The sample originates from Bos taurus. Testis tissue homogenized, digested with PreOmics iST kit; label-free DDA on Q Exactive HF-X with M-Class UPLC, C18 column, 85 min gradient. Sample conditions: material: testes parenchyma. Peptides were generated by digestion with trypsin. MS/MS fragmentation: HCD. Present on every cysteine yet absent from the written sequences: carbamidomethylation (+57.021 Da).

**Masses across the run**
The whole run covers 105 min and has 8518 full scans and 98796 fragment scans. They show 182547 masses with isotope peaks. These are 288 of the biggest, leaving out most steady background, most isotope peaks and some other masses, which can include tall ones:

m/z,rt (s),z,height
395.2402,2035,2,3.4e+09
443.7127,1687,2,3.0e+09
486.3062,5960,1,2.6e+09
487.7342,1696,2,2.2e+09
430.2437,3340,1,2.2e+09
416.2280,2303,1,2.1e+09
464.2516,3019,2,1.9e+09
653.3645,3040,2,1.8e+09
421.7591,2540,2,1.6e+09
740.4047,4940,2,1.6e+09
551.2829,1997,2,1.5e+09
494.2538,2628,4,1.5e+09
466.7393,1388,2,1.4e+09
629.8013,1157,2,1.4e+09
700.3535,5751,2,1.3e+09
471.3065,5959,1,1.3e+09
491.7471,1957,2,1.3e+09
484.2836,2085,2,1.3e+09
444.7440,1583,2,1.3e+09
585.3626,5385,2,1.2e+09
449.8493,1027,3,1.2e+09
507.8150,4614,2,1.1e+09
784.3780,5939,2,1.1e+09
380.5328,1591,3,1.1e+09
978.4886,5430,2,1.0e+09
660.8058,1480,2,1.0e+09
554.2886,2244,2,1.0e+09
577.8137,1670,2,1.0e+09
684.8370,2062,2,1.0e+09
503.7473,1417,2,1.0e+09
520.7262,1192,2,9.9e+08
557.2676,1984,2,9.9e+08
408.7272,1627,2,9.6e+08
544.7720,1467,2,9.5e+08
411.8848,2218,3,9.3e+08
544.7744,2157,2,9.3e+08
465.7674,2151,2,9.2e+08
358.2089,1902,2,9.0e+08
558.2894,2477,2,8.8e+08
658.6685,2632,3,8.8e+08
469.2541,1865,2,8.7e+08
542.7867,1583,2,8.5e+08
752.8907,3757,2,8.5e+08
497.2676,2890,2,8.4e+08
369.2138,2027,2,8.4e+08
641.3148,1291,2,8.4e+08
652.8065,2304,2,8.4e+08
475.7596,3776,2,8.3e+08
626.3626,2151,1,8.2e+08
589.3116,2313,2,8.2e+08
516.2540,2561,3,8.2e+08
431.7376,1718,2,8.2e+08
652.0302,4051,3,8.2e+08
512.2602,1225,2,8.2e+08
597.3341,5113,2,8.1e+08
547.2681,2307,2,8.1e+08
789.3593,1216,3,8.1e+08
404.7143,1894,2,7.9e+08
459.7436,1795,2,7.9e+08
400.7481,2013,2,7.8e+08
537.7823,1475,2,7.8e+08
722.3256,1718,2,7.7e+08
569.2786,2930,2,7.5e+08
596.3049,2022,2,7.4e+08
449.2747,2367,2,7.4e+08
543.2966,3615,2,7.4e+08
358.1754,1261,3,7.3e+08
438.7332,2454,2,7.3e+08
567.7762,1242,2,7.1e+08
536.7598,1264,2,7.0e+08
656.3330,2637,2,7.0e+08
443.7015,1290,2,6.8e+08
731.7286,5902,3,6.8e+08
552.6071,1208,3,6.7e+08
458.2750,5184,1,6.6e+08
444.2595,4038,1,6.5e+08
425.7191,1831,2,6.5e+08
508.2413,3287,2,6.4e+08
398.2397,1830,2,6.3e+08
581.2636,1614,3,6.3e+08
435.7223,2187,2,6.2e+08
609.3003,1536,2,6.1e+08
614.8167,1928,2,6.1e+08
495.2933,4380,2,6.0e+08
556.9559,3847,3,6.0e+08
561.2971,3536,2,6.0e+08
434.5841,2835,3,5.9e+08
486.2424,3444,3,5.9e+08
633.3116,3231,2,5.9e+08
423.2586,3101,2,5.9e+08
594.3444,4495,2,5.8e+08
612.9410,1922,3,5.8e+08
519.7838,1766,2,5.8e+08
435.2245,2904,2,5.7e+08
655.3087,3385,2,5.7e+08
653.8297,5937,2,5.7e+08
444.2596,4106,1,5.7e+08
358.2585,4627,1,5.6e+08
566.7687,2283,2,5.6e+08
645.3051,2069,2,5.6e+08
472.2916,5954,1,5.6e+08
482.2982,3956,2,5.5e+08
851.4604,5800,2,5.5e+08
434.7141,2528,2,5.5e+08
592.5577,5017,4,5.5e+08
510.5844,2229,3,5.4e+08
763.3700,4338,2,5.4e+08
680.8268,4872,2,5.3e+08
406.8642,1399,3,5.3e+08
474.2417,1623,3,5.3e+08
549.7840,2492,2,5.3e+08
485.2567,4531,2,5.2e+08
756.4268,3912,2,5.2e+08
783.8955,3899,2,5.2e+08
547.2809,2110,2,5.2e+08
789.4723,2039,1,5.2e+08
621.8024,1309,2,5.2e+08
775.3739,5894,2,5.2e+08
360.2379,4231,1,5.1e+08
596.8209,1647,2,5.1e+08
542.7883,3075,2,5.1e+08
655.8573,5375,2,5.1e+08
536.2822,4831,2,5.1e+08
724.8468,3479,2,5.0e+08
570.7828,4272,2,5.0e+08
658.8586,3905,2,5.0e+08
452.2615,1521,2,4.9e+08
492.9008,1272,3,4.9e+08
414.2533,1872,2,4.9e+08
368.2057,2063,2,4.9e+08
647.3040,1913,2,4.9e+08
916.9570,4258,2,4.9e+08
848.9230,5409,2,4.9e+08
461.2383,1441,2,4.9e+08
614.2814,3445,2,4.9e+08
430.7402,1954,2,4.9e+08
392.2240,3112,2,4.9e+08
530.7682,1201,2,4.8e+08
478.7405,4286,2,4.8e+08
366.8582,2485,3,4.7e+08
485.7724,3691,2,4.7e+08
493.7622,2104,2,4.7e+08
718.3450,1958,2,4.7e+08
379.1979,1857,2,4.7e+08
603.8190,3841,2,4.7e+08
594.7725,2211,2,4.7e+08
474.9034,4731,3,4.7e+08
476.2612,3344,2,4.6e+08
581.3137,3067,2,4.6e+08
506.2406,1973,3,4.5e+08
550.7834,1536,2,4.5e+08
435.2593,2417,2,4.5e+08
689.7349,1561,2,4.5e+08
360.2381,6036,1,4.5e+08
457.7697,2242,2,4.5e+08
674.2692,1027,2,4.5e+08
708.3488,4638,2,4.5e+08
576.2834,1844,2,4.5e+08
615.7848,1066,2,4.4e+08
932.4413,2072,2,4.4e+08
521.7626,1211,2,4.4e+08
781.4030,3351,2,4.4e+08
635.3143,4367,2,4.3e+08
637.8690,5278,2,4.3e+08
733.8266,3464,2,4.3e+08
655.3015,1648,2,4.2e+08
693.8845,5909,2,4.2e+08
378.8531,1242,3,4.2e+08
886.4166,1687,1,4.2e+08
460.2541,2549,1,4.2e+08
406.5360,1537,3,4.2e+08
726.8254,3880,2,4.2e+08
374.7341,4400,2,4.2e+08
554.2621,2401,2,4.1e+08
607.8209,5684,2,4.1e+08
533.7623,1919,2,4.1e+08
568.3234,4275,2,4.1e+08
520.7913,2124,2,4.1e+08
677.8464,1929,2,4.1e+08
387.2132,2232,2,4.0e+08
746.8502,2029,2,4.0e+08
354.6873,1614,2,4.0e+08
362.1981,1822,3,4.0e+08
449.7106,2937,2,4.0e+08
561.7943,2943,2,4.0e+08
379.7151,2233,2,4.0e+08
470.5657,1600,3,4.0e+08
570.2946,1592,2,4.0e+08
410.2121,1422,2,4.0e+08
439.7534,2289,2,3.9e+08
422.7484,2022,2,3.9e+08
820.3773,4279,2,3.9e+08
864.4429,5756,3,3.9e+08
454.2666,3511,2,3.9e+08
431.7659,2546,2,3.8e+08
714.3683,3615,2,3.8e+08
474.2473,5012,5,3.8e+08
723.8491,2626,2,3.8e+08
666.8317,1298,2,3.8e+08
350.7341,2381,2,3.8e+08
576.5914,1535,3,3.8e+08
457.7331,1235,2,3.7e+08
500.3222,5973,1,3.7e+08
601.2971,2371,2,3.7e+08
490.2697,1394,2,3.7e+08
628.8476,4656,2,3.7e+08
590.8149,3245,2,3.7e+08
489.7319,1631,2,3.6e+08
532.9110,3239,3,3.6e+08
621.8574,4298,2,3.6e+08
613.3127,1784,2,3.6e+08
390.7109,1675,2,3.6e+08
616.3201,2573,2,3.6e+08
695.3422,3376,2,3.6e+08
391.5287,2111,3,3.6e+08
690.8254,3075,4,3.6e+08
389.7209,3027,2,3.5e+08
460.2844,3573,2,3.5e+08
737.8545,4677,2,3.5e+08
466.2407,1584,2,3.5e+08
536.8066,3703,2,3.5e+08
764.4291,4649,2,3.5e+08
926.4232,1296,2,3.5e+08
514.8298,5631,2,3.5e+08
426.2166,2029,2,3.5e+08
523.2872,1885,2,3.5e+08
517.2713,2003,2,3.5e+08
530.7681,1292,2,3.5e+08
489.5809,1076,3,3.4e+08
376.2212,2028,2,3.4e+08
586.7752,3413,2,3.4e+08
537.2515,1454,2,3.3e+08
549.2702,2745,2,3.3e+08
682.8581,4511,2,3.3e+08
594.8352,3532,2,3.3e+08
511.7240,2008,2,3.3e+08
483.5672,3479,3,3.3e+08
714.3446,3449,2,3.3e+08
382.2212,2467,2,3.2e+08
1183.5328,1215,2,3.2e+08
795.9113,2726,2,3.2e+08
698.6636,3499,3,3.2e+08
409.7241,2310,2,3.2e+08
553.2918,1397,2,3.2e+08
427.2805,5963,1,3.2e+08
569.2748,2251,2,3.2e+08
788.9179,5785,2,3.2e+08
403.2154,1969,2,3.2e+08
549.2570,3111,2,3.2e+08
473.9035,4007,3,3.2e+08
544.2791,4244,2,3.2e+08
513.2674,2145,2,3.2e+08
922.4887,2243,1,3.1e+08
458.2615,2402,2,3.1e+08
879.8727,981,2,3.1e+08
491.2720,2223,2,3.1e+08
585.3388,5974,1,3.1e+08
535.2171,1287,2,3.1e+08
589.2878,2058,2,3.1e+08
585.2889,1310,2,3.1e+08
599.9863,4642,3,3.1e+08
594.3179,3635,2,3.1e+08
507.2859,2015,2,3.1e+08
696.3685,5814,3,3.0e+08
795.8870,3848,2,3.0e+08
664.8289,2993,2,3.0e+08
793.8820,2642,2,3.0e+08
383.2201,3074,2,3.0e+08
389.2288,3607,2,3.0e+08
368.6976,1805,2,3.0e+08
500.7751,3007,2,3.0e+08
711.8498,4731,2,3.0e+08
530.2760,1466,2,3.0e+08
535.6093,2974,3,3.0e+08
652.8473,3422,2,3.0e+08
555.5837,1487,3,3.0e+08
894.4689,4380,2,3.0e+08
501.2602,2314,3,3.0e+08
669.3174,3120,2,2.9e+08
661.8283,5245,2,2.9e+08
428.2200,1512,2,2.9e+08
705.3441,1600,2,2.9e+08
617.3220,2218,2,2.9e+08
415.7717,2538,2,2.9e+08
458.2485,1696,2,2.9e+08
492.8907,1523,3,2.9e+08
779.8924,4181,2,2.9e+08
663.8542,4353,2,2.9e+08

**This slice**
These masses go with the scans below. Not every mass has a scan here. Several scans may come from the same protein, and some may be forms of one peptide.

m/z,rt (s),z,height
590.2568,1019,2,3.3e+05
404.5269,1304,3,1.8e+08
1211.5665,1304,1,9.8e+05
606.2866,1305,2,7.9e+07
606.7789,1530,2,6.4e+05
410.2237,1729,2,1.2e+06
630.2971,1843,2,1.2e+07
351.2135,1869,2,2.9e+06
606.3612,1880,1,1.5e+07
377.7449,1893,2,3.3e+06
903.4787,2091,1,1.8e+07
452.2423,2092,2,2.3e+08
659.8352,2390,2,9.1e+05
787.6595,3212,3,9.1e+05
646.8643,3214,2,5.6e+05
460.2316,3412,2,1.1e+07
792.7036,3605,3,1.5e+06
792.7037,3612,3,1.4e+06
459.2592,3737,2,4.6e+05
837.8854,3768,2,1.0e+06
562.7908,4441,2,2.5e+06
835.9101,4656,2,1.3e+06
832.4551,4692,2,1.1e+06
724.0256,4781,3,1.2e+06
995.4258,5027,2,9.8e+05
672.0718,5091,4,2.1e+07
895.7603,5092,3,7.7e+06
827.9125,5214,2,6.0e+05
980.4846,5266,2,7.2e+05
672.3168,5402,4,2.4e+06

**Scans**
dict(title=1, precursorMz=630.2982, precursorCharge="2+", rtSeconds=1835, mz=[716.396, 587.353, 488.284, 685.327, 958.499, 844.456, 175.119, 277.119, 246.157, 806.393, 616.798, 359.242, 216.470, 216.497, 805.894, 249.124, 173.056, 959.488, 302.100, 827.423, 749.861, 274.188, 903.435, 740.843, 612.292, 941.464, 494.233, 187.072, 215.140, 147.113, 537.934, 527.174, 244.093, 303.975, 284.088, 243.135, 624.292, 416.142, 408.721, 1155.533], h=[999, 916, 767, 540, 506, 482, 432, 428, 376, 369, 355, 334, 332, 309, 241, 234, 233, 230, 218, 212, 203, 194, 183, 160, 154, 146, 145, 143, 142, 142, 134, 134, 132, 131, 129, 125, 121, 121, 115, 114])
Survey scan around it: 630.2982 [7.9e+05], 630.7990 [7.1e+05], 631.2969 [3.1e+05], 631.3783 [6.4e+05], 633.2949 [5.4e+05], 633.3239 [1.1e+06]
Proposed peptide: DGENQEVEIAR
Confidence: very strong
From: cAMP-dependent protein kinase type II-alpha regulatory subunit (PRKAR2A, P00515)
Ion assignments: 173.056 b2; 175.119 y1; 187.072 int GE; 215.140 int EI-CO; 243.135 int EI; 244.093 int EN; 246.157 y2; 284.088 b3-H2O; 302.100 b3; 359.242 y3; 416.142 b4; 488.284 y4; 527.174 b5-NH3; 587.353 y5; 716.396 y6; 827.423 y7-NH3; 844.456 y7; 941.464 y8-NH3; 958.499 y8

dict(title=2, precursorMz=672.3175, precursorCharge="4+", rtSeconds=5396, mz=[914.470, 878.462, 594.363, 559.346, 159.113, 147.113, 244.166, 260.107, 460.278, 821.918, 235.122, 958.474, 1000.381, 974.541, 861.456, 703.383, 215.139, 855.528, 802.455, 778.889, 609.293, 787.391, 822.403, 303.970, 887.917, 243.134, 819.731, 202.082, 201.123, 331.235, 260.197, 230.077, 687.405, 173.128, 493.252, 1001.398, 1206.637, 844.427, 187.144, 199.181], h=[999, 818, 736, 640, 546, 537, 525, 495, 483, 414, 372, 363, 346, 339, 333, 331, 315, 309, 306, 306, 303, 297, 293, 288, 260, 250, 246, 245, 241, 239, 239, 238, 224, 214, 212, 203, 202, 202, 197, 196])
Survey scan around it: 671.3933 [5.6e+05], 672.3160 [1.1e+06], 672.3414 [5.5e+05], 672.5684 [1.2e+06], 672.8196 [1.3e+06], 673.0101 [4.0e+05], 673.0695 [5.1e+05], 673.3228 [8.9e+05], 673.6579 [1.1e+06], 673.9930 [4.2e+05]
Proposed peptide: N(deam)DPHLCDFIETHYLNEQVEAIK
Confidence: weak
From: Ferritin heavy chain (FTH1, O46414), if the peptide is right
Ion assignments: 147.113 y1; 260.197 y2; 331.235 y3; 460.278 y4; 559.346 y5; 687.405 y6; 778.889 y13-NH3^2+; 787.391 y13^2+; 1000.381 b8; 1206.637 y10

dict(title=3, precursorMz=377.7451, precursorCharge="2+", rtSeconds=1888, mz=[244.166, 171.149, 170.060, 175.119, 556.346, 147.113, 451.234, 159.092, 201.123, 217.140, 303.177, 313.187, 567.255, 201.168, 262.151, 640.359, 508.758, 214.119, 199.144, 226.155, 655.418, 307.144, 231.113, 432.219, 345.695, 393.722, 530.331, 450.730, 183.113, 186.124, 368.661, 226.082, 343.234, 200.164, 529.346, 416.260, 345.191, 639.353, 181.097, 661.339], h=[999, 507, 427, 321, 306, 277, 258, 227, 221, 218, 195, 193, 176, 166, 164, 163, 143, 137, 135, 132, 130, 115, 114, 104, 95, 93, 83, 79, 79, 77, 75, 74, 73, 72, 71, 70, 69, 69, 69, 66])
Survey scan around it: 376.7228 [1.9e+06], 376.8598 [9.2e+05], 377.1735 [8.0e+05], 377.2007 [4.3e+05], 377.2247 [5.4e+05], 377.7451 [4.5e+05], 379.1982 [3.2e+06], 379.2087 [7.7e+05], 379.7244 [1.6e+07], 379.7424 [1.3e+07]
Proposed peptide: VVNVVPK
Confidence: very strong
From: Periphilin 1 (PPHLN1, F6Q6Z7)
Ion assignments: 147.113 y1; 171.149 a2; 199.144 b2; 226.155 y2-H2O; 244.166 y2; 313.187 b3; 343.234 y3; 556.346 y5; 655.418 y6

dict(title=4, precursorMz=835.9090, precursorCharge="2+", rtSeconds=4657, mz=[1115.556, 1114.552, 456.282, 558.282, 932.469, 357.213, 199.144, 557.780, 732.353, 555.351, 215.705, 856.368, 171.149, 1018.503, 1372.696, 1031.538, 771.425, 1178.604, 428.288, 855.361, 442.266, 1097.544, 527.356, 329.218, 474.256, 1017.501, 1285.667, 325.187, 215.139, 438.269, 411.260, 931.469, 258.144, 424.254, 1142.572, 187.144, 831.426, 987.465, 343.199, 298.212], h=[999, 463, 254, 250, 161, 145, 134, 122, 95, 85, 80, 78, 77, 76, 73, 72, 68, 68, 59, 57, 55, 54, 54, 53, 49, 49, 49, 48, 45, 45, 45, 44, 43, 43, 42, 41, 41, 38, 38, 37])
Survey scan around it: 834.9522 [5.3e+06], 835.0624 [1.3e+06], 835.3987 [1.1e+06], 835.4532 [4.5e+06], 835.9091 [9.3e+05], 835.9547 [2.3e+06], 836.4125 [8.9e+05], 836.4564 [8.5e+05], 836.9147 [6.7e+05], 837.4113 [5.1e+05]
Proposed peptide: TLMM(ox)FVTVSGNPTEK
Confidence: moderate
Other contenders: TLM(ox)MFVTVSGNPTEK (very weak)
From: LRP chaperone MESD (MESD, Q3T0U1)
Ion assignments for the first candidate: 187.144 a2; 215.139 b2; 258.144 y2-H2O; 474.256 y4; 732.353 y7; 831.426 y8; 932.469 y9; 1031.538 y10; 1178.604 y11
Likely also present: VVVSGLPPSGSWQDLK, charge 2, m/z 834.95; its peaks: 199.144 b2; 298.212 b3; 442.266 b5; 555.351 b6; 1017.501 y9; 1114.552 y10

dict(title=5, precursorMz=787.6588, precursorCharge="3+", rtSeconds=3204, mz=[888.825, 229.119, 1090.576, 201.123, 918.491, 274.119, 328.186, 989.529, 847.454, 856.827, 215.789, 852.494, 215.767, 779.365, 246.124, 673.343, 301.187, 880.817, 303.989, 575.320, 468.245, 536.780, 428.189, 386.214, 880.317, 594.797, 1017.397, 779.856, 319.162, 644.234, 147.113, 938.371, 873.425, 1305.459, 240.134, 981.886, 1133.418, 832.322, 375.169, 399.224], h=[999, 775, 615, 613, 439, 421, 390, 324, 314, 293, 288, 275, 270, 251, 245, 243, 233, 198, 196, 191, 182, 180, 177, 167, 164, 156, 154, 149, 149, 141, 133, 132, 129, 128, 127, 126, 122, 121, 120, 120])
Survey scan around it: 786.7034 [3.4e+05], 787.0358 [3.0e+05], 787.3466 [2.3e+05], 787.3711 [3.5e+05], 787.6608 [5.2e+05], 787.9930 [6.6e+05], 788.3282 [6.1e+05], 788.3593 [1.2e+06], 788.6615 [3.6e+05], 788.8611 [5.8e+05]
Proposed peptide: DLVASVPDMQGDGEDNHM(ox)DGDK
Confidence: strong
From: Dr1-associated corepressor (DRAP1, Q2YDP3)
Ion assignments: 147.113 y1; 201.123 a2; 229.119 b2; 319.162 y3; 328.186 b3; 399.224 b4; 468.245 b5-H2O; 644.234 y12-H2O^2+; 832.322 y7; 856.827 y16-CH4SO^2+; 880.317 y16-NH3^2+; 880.817 y16-NH3^2+ M+1; 888.825 y16^2+; 938.371 y17^2+; 981.886 y18^2+; 1017.397 y19^2+; 1133.418 y10; 1305.459 y12

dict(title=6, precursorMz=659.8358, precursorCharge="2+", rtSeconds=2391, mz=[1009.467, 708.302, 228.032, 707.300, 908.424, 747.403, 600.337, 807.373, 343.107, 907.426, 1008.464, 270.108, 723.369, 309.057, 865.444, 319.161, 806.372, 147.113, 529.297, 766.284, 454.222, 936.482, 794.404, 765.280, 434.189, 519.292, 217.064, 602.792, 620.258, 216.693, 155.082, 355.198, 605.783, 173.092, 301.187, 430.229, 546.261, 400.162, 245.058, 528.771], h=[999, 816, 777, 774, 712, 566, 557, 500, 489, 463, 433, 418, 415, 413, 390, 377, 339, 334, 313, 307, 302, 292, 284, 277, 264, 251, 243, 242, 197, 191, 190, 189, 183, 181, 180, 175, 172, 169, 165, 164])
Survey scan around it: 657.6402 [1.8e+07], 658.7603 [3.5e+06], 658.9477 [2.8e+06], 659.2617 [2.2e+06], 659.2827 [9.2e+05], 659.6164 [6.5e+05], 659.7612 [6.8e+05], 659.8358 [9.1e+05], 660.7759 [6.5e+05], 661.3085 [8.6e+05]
Proposed peptide: GPDLAAAPYSTQK
Confidence: very strong
From: ITPR interacting domain containing 2 (ITPRID2, A0A3Q1LNI4)
Ion assignments: 147.113 y1; 155.082 b2; 270.108 b3; 723.369 y6; 794.404 y7; 865.444 y8; 936.482 y9

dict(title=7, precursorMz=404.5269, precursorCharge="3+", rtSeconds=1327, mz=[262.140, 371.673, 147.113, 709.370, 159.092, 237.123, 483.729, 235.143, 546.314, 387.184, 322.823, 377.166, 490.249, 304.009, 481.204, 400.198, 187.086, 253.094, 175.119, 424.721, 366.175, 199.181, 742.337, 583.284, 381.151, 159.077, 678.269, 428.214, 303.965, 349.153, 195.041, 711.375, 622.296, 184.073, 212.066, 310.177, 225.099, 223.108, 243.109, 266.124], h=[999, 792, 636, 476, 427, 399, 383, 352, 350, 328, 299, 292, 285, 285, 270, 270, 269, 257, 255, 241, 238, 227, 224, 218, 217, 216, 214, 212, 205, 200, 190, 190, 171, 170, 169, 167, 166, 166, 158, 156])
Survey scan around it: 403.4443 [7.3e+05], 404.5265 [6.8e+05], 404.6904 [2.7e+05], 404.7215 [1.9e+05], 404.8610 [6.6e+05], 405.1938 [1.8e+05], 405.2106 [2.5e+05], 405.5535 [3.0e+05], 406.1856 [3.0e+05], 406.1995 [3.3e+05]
Proposed peptide: NNQIDHIDDK
Confidence: very strong
From: Lumican (LUM, Q05443)
Ion assignments: 147.113 y1; 212.066 b2-NH3; 262.140 y2; 366.175 int IDH; 371.673 y6^2+; 377.166 y3; 428.214 y7^2+; 481.204 int DHID; 483.729 y8-NH3^2+; 490.249 y4; 742.337 y6

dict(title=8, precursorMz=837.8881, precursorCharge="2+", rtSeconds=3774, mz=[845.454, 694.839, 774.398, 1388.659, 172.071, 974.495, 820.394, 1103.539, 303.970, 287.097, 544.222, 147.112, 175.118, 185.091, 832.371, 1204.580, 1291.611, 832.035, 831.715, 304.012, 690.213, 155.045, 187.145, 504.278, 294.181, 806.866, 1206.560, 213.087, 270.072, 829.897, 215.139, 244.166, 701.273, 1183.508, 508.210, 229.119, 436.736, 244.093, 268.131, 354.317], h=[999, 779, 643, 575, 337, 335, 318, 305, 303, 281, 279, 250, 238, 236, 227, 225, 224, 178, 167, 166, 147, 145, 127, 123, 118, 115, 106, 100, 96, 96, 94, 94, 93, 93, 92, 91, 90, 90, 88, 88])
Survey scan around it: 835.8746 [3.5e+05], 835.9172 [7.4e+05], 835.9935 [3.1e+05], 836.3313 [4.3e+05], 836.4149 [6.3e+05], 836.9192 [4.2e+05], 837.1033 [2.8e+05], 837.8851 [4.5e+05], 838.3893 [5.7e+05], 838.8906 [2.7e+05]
Proposed peptide: NGDPSTEEPMLSLER
Confidence: very strong
From: Small ribosomal subunit protein mS34 (MRPS34, P82929)
Ion assignments: 155.045 b2-NH3; 172.071 b2; 175.118 y1; 185.091 int PS; 213.087 int DP; 270.072 b3-NH3; 287.097 b3; 504.278 y4; 544.222 int PSTEE; 694.839 y12^2+; 701.273 b7; 845.454 y7; 974.495 y8; 1103.539 y9; 1204.580 y10; 1291.611 y11; 1388.659 y12

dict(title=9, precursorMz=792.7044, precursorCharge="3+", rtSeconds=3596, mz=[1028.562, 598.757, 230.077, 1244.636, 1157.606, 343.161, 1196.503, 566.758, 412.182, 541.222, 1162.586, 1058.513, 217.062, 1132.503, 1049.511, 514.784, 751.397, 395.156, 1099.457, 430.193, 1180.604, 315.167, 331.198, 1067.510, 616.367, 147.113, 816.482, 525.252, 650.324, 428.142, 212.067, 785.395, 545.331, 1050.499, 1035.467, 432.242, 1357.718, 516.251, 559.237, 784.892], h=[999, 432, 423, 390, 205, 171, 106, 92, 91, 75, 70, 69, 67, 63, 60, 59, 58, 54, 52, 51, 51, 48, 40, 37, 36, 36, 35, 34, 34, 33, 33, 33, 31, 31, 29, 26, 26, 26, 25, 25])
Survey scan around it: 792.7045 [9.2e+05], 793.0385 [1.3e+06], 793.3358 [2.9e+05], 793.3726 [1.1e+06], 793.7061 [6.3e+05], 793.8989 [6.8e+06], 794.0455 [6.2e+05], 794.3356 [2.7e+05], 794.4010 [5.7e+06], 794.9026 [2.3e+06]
Proposed peptide: LDGNHITQTSLPPDM(ox)YECLR
Confidence: weak
From: Lumican (LUM, Q05443), if the peptide is right
Ion assignments: 525.252 b10-H2O^2+; 541.222 y8-H2O^2+; 566.758 y9-CH4SO^2+; 598.757 y9^2+; 650.324 b6; 1049.511 b10-H2O; 1067.510 b10; 1099.457 y8; 1132.503 y9-CH4SO; 1162.586 b11-H2O; 1180.604 b11; 1196.503 y9

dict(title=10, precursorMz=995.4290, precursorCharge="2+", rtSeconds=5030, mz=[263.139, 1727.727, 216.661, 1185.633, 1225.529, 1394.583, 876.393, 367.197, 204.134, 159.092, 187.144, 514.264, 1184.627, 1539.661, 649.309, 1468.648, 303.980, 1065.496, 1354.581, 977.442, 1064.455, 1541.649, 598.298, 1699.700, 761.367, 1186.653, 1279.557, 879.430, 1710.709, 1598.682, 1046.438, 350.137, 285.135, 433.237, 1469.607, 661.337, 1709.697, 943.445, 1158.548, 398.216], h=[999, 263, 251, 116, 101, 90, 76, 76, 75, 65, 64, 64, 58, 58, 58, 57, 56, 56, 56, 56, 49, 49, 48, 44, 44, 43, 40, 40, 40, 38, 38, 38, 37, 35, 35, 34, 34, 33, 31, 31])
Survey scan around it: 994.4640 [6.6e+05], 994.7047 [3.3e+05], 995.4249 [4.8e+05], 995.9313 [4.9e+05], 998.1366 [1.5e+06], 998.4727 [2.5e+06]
Proposed peptide: HFIAEYDTSSQDFGEPF
Confidence: very strong
From: Periphilin 1 (PPHLN1, F6Q6Z7)
Ion assignments: 263.139 y2; 285.135 b2; 398.216 b3; 598.298 b5; 761.367 b6; 876.393 b7; 977.442 b8; 1046.438 b9-H2O; 1064.455 b9; 1279.557 b11; 1394.583 b12; 1541.649 b13; 1598.682 b14; 1709.697 b15-H2O; 1710.709 b15-NH3; 1727.727 b15

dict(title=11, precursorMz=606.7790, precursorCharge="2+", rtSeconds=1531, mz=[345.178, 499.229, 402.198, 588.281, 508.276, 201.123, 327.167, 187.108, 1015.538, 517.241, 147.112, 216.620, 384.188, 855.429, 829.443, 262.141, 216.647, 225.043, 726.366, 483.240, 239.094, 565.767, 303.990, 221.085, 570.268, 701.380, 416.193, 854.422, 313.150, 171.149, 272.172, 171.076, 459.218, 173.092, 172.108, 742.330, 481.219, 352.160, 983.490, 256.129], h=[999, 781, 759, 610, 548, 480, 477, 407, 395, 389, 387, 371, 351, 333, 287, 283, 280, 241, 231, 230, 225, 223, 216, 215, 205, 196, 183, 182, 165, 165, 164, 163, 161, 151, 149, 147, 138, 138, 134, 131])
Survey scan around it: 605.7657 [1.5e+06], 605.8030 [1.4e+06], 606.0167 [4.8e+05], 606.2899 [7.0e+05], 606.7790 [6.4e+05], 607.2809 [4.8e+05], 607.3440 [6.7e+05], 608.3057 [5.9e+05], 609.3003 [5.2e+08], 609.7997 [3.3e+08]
Compared with scan 7, this peptide measures about 0.98 Da heavier. Recurring here: that scan's y1, y2 and y6.
Proposed peptide: NN(deam)QIDHIDDK
Confidence: weak
Other contenders: N(deam)NQIDHIDDK (very weak)
From: Lumican (LUM, Q05443), if the peptide is right
Ion assignments for the first candidate: 147.112 y1; 262.141 y2; 483.240 y8-H2O^2+; 742.330 y6; 855.429 y7; 983.490 y8

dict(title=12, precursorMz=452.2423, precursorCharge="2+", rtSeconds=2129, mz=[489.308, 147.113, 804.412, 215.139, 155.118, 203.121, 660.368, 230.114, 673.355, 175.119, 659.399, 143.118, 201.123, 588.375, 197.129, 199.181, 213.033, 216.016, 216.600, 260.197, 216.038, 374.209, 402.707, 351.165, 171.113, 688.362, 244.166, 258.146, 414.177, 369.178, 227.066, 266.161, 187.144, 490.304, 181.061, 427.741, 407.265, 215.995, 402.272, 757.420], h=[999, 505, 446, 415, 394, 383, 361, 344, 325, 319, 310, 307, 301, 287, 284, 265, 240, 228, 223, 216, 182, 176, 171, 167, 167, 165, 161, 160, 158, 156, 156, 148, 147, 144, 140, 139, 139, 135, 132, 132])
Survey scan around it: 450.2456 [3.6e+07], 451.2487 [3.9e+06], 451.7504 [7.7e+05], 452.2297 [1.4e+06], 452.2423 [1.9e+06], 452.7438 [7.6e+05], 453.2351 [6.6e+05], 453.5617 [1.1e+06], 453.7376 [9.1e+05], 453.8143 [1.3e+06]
Proposed peptide: EDAVSAALK
Confidence: very strong
From: Lumican (LUM, Q05443)
Ion assignments: 147.113 y1; 227.066 b2-H2O; 230.114 int SAA; 258.146 int AVS; 260.197 y2; 402.272 y4; 489.308 y5; 588.375 y6; 757.420 y8-NH3

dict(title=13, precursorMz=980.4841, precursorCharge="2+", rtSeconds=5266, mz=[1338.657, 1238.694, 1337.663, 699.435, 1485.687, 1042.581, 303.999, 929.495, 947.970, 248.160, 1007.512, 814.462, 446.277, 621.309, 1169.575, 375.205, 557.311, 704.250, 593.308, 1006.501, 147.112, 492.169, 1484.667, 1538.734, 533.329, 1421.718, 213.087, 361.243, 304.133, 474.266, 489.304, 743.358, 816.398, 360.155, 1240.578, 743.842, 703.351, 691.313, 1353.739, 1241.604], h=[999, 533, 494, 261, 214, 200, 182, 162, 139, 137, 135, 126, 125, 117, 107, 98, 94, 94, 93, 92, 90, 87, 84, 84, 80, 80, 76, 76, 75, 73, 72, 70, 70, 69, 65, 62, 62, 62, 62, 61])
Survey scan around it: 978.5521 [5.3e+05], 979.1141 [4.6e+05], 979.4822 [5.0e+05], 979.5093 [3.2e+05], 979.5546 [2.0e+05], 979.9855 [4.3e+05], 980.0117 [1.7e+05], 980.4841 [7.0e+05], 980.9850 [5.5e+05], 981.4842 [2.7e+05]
Proposed peptide: ETFDNDPVLDDPLQITK
Confidence: very strong
From: TBC1 domain family member 8B (TBC1D8B, F1MSJ6)
Ion assignments: 147.112 y1; 213.087 b2-H2O; 248.160 y2; 360.155 b3-H2O; 361.243 y3; 489.304 y4; 492.169 int FDND; 699.435 y6; 704.250 b6-H2O; 814.462 y7; 929.495 y8; 1042.581 y9; 1238.694 y11; 1353.739 y12

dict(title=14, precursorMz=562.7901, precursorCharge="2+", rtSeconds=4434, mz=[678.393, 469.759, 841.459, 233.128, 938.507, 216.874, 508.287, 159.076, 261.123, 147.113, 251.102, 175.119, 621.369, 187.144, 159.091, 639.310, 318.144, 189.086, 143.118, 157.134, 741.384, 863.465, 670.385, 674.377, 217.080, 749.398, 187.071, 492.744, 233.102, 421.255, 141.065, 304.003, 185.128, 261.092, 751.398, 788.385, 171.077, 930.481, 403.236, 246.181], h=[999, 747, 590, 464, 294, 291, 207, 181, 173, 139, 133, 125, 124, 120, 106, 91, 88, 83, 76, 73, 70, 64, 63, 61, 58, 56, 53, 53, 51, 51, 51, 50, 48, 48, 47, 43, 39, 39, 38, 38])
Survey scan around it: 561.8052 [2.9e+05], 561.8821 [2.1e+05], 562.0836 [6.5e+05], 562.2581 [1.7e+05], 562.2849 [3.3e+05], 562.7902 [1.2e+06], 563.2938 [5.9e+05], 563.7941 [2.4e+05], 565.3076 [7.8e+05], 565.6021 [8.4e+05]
Proposed peptide: DAPYGLSFVR
Confidence: very strong
From: DNA repair protein XRCC1 (XRCC1, A0AAA9RVI0)
Ion assignments: 159.076 a2; 175.119 y1; 187.071 b2; 233.128 int PY-CO; 261.123 int PY; 318.144 int PYG; 421.255 y3; 469.759 y8^2+; 508.287 y4; 621.369 y5; 678.393 y6; 841.459 y7; 938.507 y8

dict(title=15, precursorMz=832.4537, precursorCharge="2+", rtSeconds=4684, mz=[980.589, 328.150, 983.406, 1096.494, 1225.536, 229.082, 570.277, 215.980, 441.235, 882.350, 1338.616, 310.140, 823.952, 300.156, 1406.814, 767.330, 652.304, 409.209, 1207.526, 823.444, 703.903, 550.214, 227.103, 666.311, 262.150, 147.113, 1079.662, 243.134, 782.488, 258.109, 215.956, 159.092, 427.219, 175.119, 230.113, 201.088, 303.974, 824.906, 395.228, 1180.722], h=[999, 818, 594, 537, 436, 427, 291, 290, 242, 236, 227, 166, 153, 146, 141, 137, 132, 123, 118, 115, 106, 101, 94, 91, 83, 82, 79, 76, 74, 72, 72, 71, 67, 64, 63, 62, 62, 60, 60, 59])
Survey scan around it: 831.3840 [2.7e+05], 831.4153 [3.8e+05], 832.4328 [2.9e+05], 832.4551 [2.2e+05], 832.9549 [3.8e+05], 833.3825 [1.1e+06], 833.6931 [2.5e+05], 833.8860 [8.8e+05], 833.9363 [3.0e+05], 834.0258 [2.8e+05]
Proposed peptide: QEPETVPTPALLNVR
Confidence: strong
From: Protein strawberry notch homolog 1 (SBNO1, E1BMP8)
Ion assignments: 175.119 y1; 230.113 a2; 258.109 b2; 310.140 int PET-H2O; 328.150 int PET; 395.228 int VPTP; 427.219 int PETV; 666.311 b6-H2O; 703.903 y13^2+; 782.488 y7; 823.444 precursor-H2O^2+; 823.952 precursor-H2O^2+ M+1; 980.589 y9; 1079.662 y10; 1406.814 y13

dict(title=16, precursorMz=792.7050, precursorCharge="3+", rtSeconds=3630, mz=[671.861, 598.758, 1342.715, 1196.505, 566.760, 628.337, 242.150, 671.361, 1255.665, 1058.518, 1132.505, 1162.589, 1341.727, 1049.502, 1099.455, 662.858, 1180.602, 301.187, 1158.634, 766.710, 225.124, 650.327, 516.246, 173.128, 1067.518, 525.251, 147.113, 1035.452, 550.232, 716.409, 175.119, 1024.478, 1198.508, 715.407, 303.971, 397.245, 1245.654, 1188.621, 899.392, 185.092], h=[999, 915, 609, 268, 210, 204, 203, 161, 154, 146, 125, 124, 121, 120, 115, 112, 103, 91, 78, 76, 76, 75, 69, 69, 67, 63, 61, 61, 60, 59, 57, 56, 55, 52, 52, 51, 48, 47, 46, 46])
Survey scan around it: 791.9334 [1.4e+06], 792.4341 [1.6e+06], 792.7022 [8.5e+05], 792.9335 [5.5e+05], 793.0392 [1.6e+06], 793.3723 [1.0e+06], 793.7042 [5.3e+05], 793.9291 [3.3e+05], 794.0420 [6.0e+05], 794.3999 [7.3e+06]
Proposed peptide: LDGNHITQTSLPPDM(ox)YECLR
Confidence: strong
From: Lumican (LUM, Q05443)
Ion assignments: 175.119 y1; 525.251 b10-H2O^2+; 550.232 y8^2+; 566.760 y9-CH4SO^2+; 598.758 y9^2+; 650.327 b6; 1035.452 y8-CH4SO; 1049.502 b10-H2O; 1067.518 b10; 1099.455 y8; 1132.505 y9-CH4SO; 1162.589 b11-H2O; 1180.602 b11; 1196.505 y9

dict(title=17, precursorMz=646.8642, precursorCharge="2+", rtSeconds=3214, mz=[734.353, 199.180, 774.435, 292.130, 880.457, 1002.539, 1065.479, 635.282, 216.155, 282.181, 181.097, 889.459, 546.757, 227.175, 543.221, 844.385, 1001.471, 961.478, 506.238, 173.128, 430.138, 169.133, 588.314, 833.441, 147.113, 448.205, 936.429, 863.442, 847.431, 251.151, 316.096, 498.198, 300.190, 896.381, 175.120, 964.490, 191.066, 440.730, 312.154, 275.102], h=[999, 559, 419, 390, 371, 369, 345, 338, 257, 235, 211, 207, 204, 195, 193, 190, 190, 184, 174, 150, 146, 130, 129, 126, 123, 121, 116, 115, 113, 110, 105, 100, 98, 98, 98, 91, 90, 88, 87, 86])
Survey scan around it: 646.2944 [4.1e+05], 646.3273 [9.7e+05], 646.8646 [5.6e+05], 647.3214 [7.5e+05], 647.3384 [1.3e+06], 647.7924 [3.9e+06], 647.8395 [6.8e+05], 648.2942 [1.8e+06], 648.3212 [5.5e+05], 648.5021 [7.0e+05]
Proposed peptide: VSLLPAAEEVHK
Confidence: strong
From: ITPR interacting domain containing 2 (ITPRID2, A0A3Q1LNI4)
Ion assignments: 147.113 y1; 282.181 b3-H2O; 300.190 b3; 440.730 y8^2+; 588.314 y11-H2O^2+; 863.442 y8-NH3; 880.457 y8
Likely also present: EGM(ox)NIVEAMER, charge 2, m/z 647.79; its peaks: 175.120 y1; 506.238 y4; 635.282 y5; 734.353 y6; 847.431 y7; 961.478 y8

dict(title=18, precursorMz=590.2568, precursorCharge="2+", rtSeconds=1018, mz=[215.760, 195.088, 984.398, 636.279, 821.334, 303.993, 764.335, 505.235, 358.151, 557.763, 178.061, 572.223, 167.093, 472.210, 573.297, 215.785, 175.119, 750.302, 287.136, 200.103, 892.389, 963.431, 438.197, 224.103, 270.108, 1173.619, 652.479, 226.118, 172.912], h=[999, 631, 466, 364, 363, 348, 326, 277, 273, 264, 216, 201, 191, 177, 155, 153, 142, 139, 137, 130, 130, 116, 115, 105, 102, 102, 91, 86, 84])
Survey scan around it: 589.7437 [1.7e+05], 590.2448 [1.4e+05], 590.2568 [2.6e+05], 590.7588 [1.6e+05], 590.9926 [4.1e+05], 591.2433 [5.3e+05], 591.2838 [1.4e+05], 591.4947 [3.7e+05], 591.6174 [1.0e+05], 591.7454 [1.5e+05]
Proposed peptide: ESAQQMSNER
Confidence: very strong
From: Protein FAM177A1 (FAM177A1, A6QLZ5)
Ion assignments: 175.119 y1; 270.108 b3-H2O; 287.136 y2-NH3; 505.235 y4; 636.279 y5; 764.335 y6; 892.389 y7; 963.431 y8

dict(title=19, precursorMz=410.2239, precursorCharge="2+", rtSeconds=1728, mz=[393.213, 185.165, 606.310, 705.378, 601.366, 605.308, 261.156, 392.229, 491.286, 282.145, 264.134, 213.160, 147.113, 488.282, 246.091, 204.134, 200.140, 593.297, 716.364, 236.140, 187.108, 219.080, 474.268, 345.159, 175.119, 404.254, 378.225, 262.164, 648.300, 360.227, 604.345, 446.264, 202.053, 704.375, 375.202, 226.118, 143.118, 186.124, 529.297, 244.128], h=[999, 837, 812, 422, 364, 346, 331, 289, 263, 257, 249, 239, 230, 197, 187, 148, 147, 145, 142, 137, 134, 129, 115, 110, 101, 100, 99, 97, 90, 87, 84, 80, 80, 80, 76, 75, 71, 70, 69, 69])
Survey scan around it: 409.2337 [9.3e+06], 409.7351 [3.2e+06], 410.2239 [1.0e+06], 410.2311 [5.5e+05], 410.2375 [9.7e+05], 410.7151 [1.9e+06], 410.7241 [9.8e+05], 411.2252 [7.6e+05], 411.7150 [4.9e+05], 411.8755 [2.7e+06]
Proposed peptide: AM(ox)ILAER
Confidence: strong
From: Small ribosomal subunit protein mS34 (MRPS34, P82929)
Ion assignments: 175.119 y1; 219.080 b2; 375.202 y3; 378.225 precursor-CH4SO^2+; 488.282 y4; 601.366 y5

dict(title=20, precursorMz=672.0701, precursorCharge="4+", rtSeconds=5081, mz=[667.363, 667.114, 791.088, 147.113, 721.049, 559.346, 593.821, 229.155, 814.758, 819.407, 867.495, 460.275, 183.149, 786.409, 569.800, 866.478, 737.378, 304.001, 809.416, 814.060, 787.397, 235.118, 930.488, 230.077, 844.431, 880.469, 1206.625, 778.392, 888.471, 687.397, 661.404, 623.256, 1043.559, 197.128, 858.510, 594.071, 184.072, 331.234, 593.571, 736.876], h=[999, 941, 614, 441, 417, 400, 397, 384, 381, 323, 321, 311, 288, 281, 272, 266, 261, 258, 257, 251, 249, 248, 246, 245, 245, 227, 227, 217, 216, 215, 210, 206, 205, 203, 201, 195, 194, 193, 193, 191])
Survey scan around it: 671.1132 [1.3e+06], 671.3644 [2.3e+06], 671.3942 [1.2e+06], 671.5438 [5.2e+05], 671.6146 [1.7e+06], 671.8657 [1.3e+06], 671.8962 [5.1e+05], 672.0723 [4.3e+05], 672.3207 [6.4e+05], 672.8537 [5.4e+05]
Proposed peptide: NDPHLCDFIETHYLNEQVEAIK
Confidence: strong
From: Ferritin heavy chain (FTH1, O46414)
Ion assignments: 147.113 y1; 230.077 b2; 331.234 y3; 460.275 y4; 559.346 y5; 623.256 int PHLCD; 687.397 y6; 778.392 y13-H2O^2+; 787.397 y13^2+; 819.407 y20^3+; 930.488 y8; 1043.559 y9; 1206.625 y10

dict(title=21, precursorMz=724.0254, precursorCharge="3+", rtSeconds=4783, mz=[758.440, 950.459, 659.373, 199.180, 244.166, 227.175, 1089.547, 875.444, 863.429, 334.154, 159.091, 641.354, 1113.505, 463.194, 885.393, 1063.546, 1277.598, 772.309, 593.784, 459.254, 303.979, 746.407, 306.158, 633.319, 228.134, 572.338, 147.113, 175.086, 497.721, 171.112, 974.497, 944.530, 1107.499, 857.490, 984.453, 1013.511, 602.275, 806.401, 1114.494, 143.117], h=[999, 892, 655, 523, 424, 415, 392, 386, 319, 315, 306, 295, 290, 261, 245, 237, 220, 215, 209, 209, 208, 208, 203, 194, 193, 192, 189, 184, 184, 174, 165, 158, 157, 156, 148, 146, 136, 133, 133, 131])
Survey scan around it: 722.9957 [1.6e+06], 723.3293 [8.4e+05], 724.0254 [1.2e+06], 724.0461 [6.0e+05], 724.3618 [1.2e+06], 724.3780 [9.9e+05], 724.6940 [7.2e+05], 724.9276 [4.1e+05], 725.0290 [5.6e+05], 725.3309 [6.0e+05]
Proposed peptide: WSPTHEQQLISGSLDNMVK
Confidence: strong
From: Ribosome biogenesis protein WDR12 (WDR12, Q0VC24)
Ion assignments: 147.113 y1; 159.091 Imm-W; 497.721 b8^2+; 806.401 y7; 863.429 y8; 950.459 y9; 1063.546 y10

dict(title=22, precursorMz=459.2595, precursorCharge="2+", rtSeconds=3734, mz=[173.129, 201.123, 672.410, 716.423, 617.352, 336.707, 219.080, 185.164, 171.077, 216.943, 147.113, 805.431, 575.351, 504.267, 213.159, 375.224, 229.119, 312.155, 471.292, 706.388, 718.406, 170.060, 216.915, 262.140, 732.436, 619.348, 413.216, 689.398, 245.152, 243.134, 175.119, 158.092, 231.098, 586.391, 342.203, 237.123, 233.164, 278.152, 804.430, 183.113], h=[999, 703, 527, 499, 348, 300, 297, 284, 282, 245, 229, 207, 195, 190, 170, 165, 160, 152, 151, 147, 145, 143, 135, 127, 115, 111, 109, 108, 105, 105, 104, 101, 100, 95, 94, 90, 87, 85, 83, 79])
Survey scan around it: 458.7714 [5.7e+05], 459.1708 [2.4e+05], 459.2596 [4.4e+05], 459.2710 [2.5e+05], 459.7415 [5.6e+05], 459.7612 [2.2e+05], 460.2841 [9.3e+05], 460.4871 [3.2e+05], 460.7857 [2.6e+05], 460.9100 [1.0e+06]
Proposed peptide: NALEIVMK
Confidence: moderate
From: Protein strawberry notch homolog 1 (SBNO1, E1BMP8), if the peptide is right
Ion assignments: 147.113 y1; 158.092 a2; 278.152 y2; 619.348 y5; 732.436 y6
Likely also present: SLVIELDK, charge 2, m/z 458.77; its peaks: 201.123 b2; 262.140 y2; 375.224 y3; 504.267 y4; 617.352 y5; 716.423 y6

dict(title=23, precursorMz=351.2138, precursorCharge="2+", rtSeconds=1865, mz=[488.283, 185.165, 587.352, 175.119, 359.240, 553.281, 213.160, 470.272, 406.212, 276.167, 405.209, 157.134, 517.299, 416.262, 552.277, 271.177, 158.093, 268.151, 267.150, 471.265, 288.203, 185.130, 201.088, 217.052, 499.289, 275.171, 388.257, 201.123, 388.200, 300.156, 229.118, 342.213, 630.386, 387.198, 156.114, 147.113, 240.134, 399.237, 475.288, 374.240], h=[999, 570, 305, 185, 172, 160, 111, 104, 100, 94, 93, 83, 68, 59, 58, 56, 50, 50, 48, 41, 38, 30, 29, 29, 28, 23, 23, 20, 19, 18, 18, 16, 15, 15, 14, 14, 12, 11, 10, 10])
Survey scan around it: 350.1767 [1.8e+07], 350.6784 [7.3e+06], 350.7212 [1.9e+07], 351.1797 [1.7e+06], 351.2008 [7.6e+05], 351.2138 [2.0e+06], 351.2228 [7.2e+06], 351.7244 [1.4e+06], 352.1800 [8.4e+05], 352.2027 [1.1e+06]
Proposed peptide: ALELGAK
Confidence: moderate
Other contenders: ALEGALK (very weak)
From: DNA repair protein XRCC1 (XRCC1, A0AAA9RVI0), if the peptide is right
Ion assignments for the first candidate: 147.113 y1; 157.134 a2; 185.130 b2; 201.123 y2-NH3; 275.171 y3; 342.213 precursor-H2O^2+; 388.257 y4; 499.289 y5-H2O; 517.299 y5; 630.386 y6

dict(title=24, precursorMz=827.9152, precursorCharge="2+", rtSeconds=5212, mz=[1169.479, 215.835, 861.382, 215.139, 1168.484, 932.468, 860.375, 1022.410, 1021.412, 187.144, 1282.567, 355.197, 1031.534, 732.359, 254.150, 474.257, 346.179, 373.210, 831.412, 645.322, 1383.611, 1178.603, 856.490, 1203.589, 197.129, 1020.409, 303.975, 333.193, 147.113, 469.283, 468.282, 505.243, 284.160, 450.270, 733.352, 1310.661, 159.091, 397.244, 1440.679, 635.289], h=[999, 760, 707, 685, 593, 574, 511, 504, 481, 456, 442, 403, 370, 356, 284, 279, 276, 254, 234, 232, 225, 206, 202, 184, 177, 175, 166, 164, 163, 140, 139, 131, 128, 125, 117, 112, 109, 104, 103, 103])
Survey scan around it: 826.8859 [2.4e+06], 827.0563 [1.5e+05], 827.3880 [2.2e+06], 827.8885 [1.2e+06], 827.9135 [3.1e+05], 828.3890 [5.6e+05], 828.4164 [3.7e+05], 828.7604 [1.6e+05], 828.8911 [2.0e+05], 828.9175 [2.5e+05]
Proposed peptide: TLMMFVTVSGNPTEK
Confidence: very strong
From: LRP chaperone MESD (MESD, Q3T0U1)
Ion assignments: 147.113 y1; 187.144 a2; 197.129 b2-H2O; 215.139 b2; 346.179 b3; 474.257 y4; 645.322 y6; 732.359 y7; 831.412 y8; 932.468 y9; 1031.534 y10; 1178.603 y11; 1440.679 y13
Likely also present: ASLTLFCPEEGDWK, charge 2, m/z 826.89; its peaks: 333.193 y2; 373.210 b4; 505.243 y4; 860.375 y7; 1020.409 y8

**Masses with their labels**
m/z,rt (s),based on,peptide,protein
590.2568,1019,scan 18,ESAQQMSNER,FAM177A1
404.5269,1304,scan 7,NNQIDHIDDK,LUM
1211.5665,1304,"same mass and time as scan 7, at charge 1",NNQIDHIDDK,LUM
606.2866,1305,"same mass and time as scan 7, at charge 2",NNQIDHIDDK,LUM
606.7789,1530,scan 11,NN(deam)QIDHIDDK (uncertain),"LUM, if the peptide is right"
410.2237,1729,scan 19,AM(ox)ILAER,MRPS34
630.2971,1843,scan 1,DGENQEVEIAR,PRKAR2A
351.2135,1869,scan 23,ALELGAK (uncertain),"XRCC1, if the peptide is right"
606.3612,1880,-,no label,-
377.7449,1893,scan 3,VVNVVPK,PPHLN1
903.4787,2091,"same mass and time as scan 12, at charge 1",EDAVSAALK,LUM
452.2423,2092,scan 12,EDAVSAALK,LUM
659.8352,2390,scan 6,GPDLAAAPYSTQK,ITPRID2
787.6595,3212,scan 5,DLVASVPDMQGDGEDNHM(ox)DGDK,DRAP1
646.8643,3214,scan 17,VSLLPAAEEVHK,ITPRID2
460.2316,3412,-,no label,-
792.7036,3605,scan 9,LDGNHITQTSLPPDM(ox)YECLR (uncertain),"LUM, if the peptide is right"
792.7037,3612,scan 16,LDGNHITQTSLPPDM(ox)YECLR,LUM
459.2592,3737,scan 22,NALEIVMK (uncertain),"SBNO1, if the peptide is right"
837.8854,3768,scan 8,NGDPSTEEPMLSLER,MRPS34
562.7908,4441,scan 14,DAPYGLSFVR,XRCC1
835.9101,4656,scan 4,TLMM(ox)FVTVSGNPTEK (site uncertain),MESD
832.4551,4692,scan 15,QEPETVPTPALLNVR,SBNO1
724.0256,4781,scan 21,WSPTHEQQLISGSLDNMVK,WDR12
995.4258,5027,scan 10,HFIAEYDTSSQDFGEPF,PPHLN1
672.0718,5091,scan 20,NDPHLCDFIETHYLNEQVEAIK,FTH1
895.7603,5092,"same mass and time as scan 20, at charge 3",NDPHLCDFIETHYLNEQVEAIK,FTH1
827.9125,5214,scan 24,TLMMFVTVSGNPTEK,MESD
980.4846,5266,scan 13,ETFDNDPVLDDPLQITK,TBC1D8B
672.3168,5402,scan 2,N(deam)DPHLCDFIETHYLNEQVEAIK (only a guess),"FTH1, if the peptide is right"

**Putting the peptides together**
- Scans 3 and 10: 2 peptides of Periphilin 1 (PPHLN1, F6Q6Z7). These scans cover residues 45-51 and 365-381 of its 381 residues.
- Scans 6 and 17: 2 peptides of ITPR interacting domain containing 2 (ITPRID2, A0A3Q1LNI4). These scans cover residues 934-946 and 1200-1211 of its 1258 residues.
- Scans 7, 12 and 16: 3 peptides of Lumican (LUM, Q05443). These scans cover residues 79-88, 177-185 and 315-334 of its 342 residues. Scans 9 and 11 may belong here too.
- Scans 8 and 19: 2 peptides of Small ribosomal subunit protein mS34 (MRPS34, P82929). These scans cover residues 172-178 and 181-195 of its 218 residues.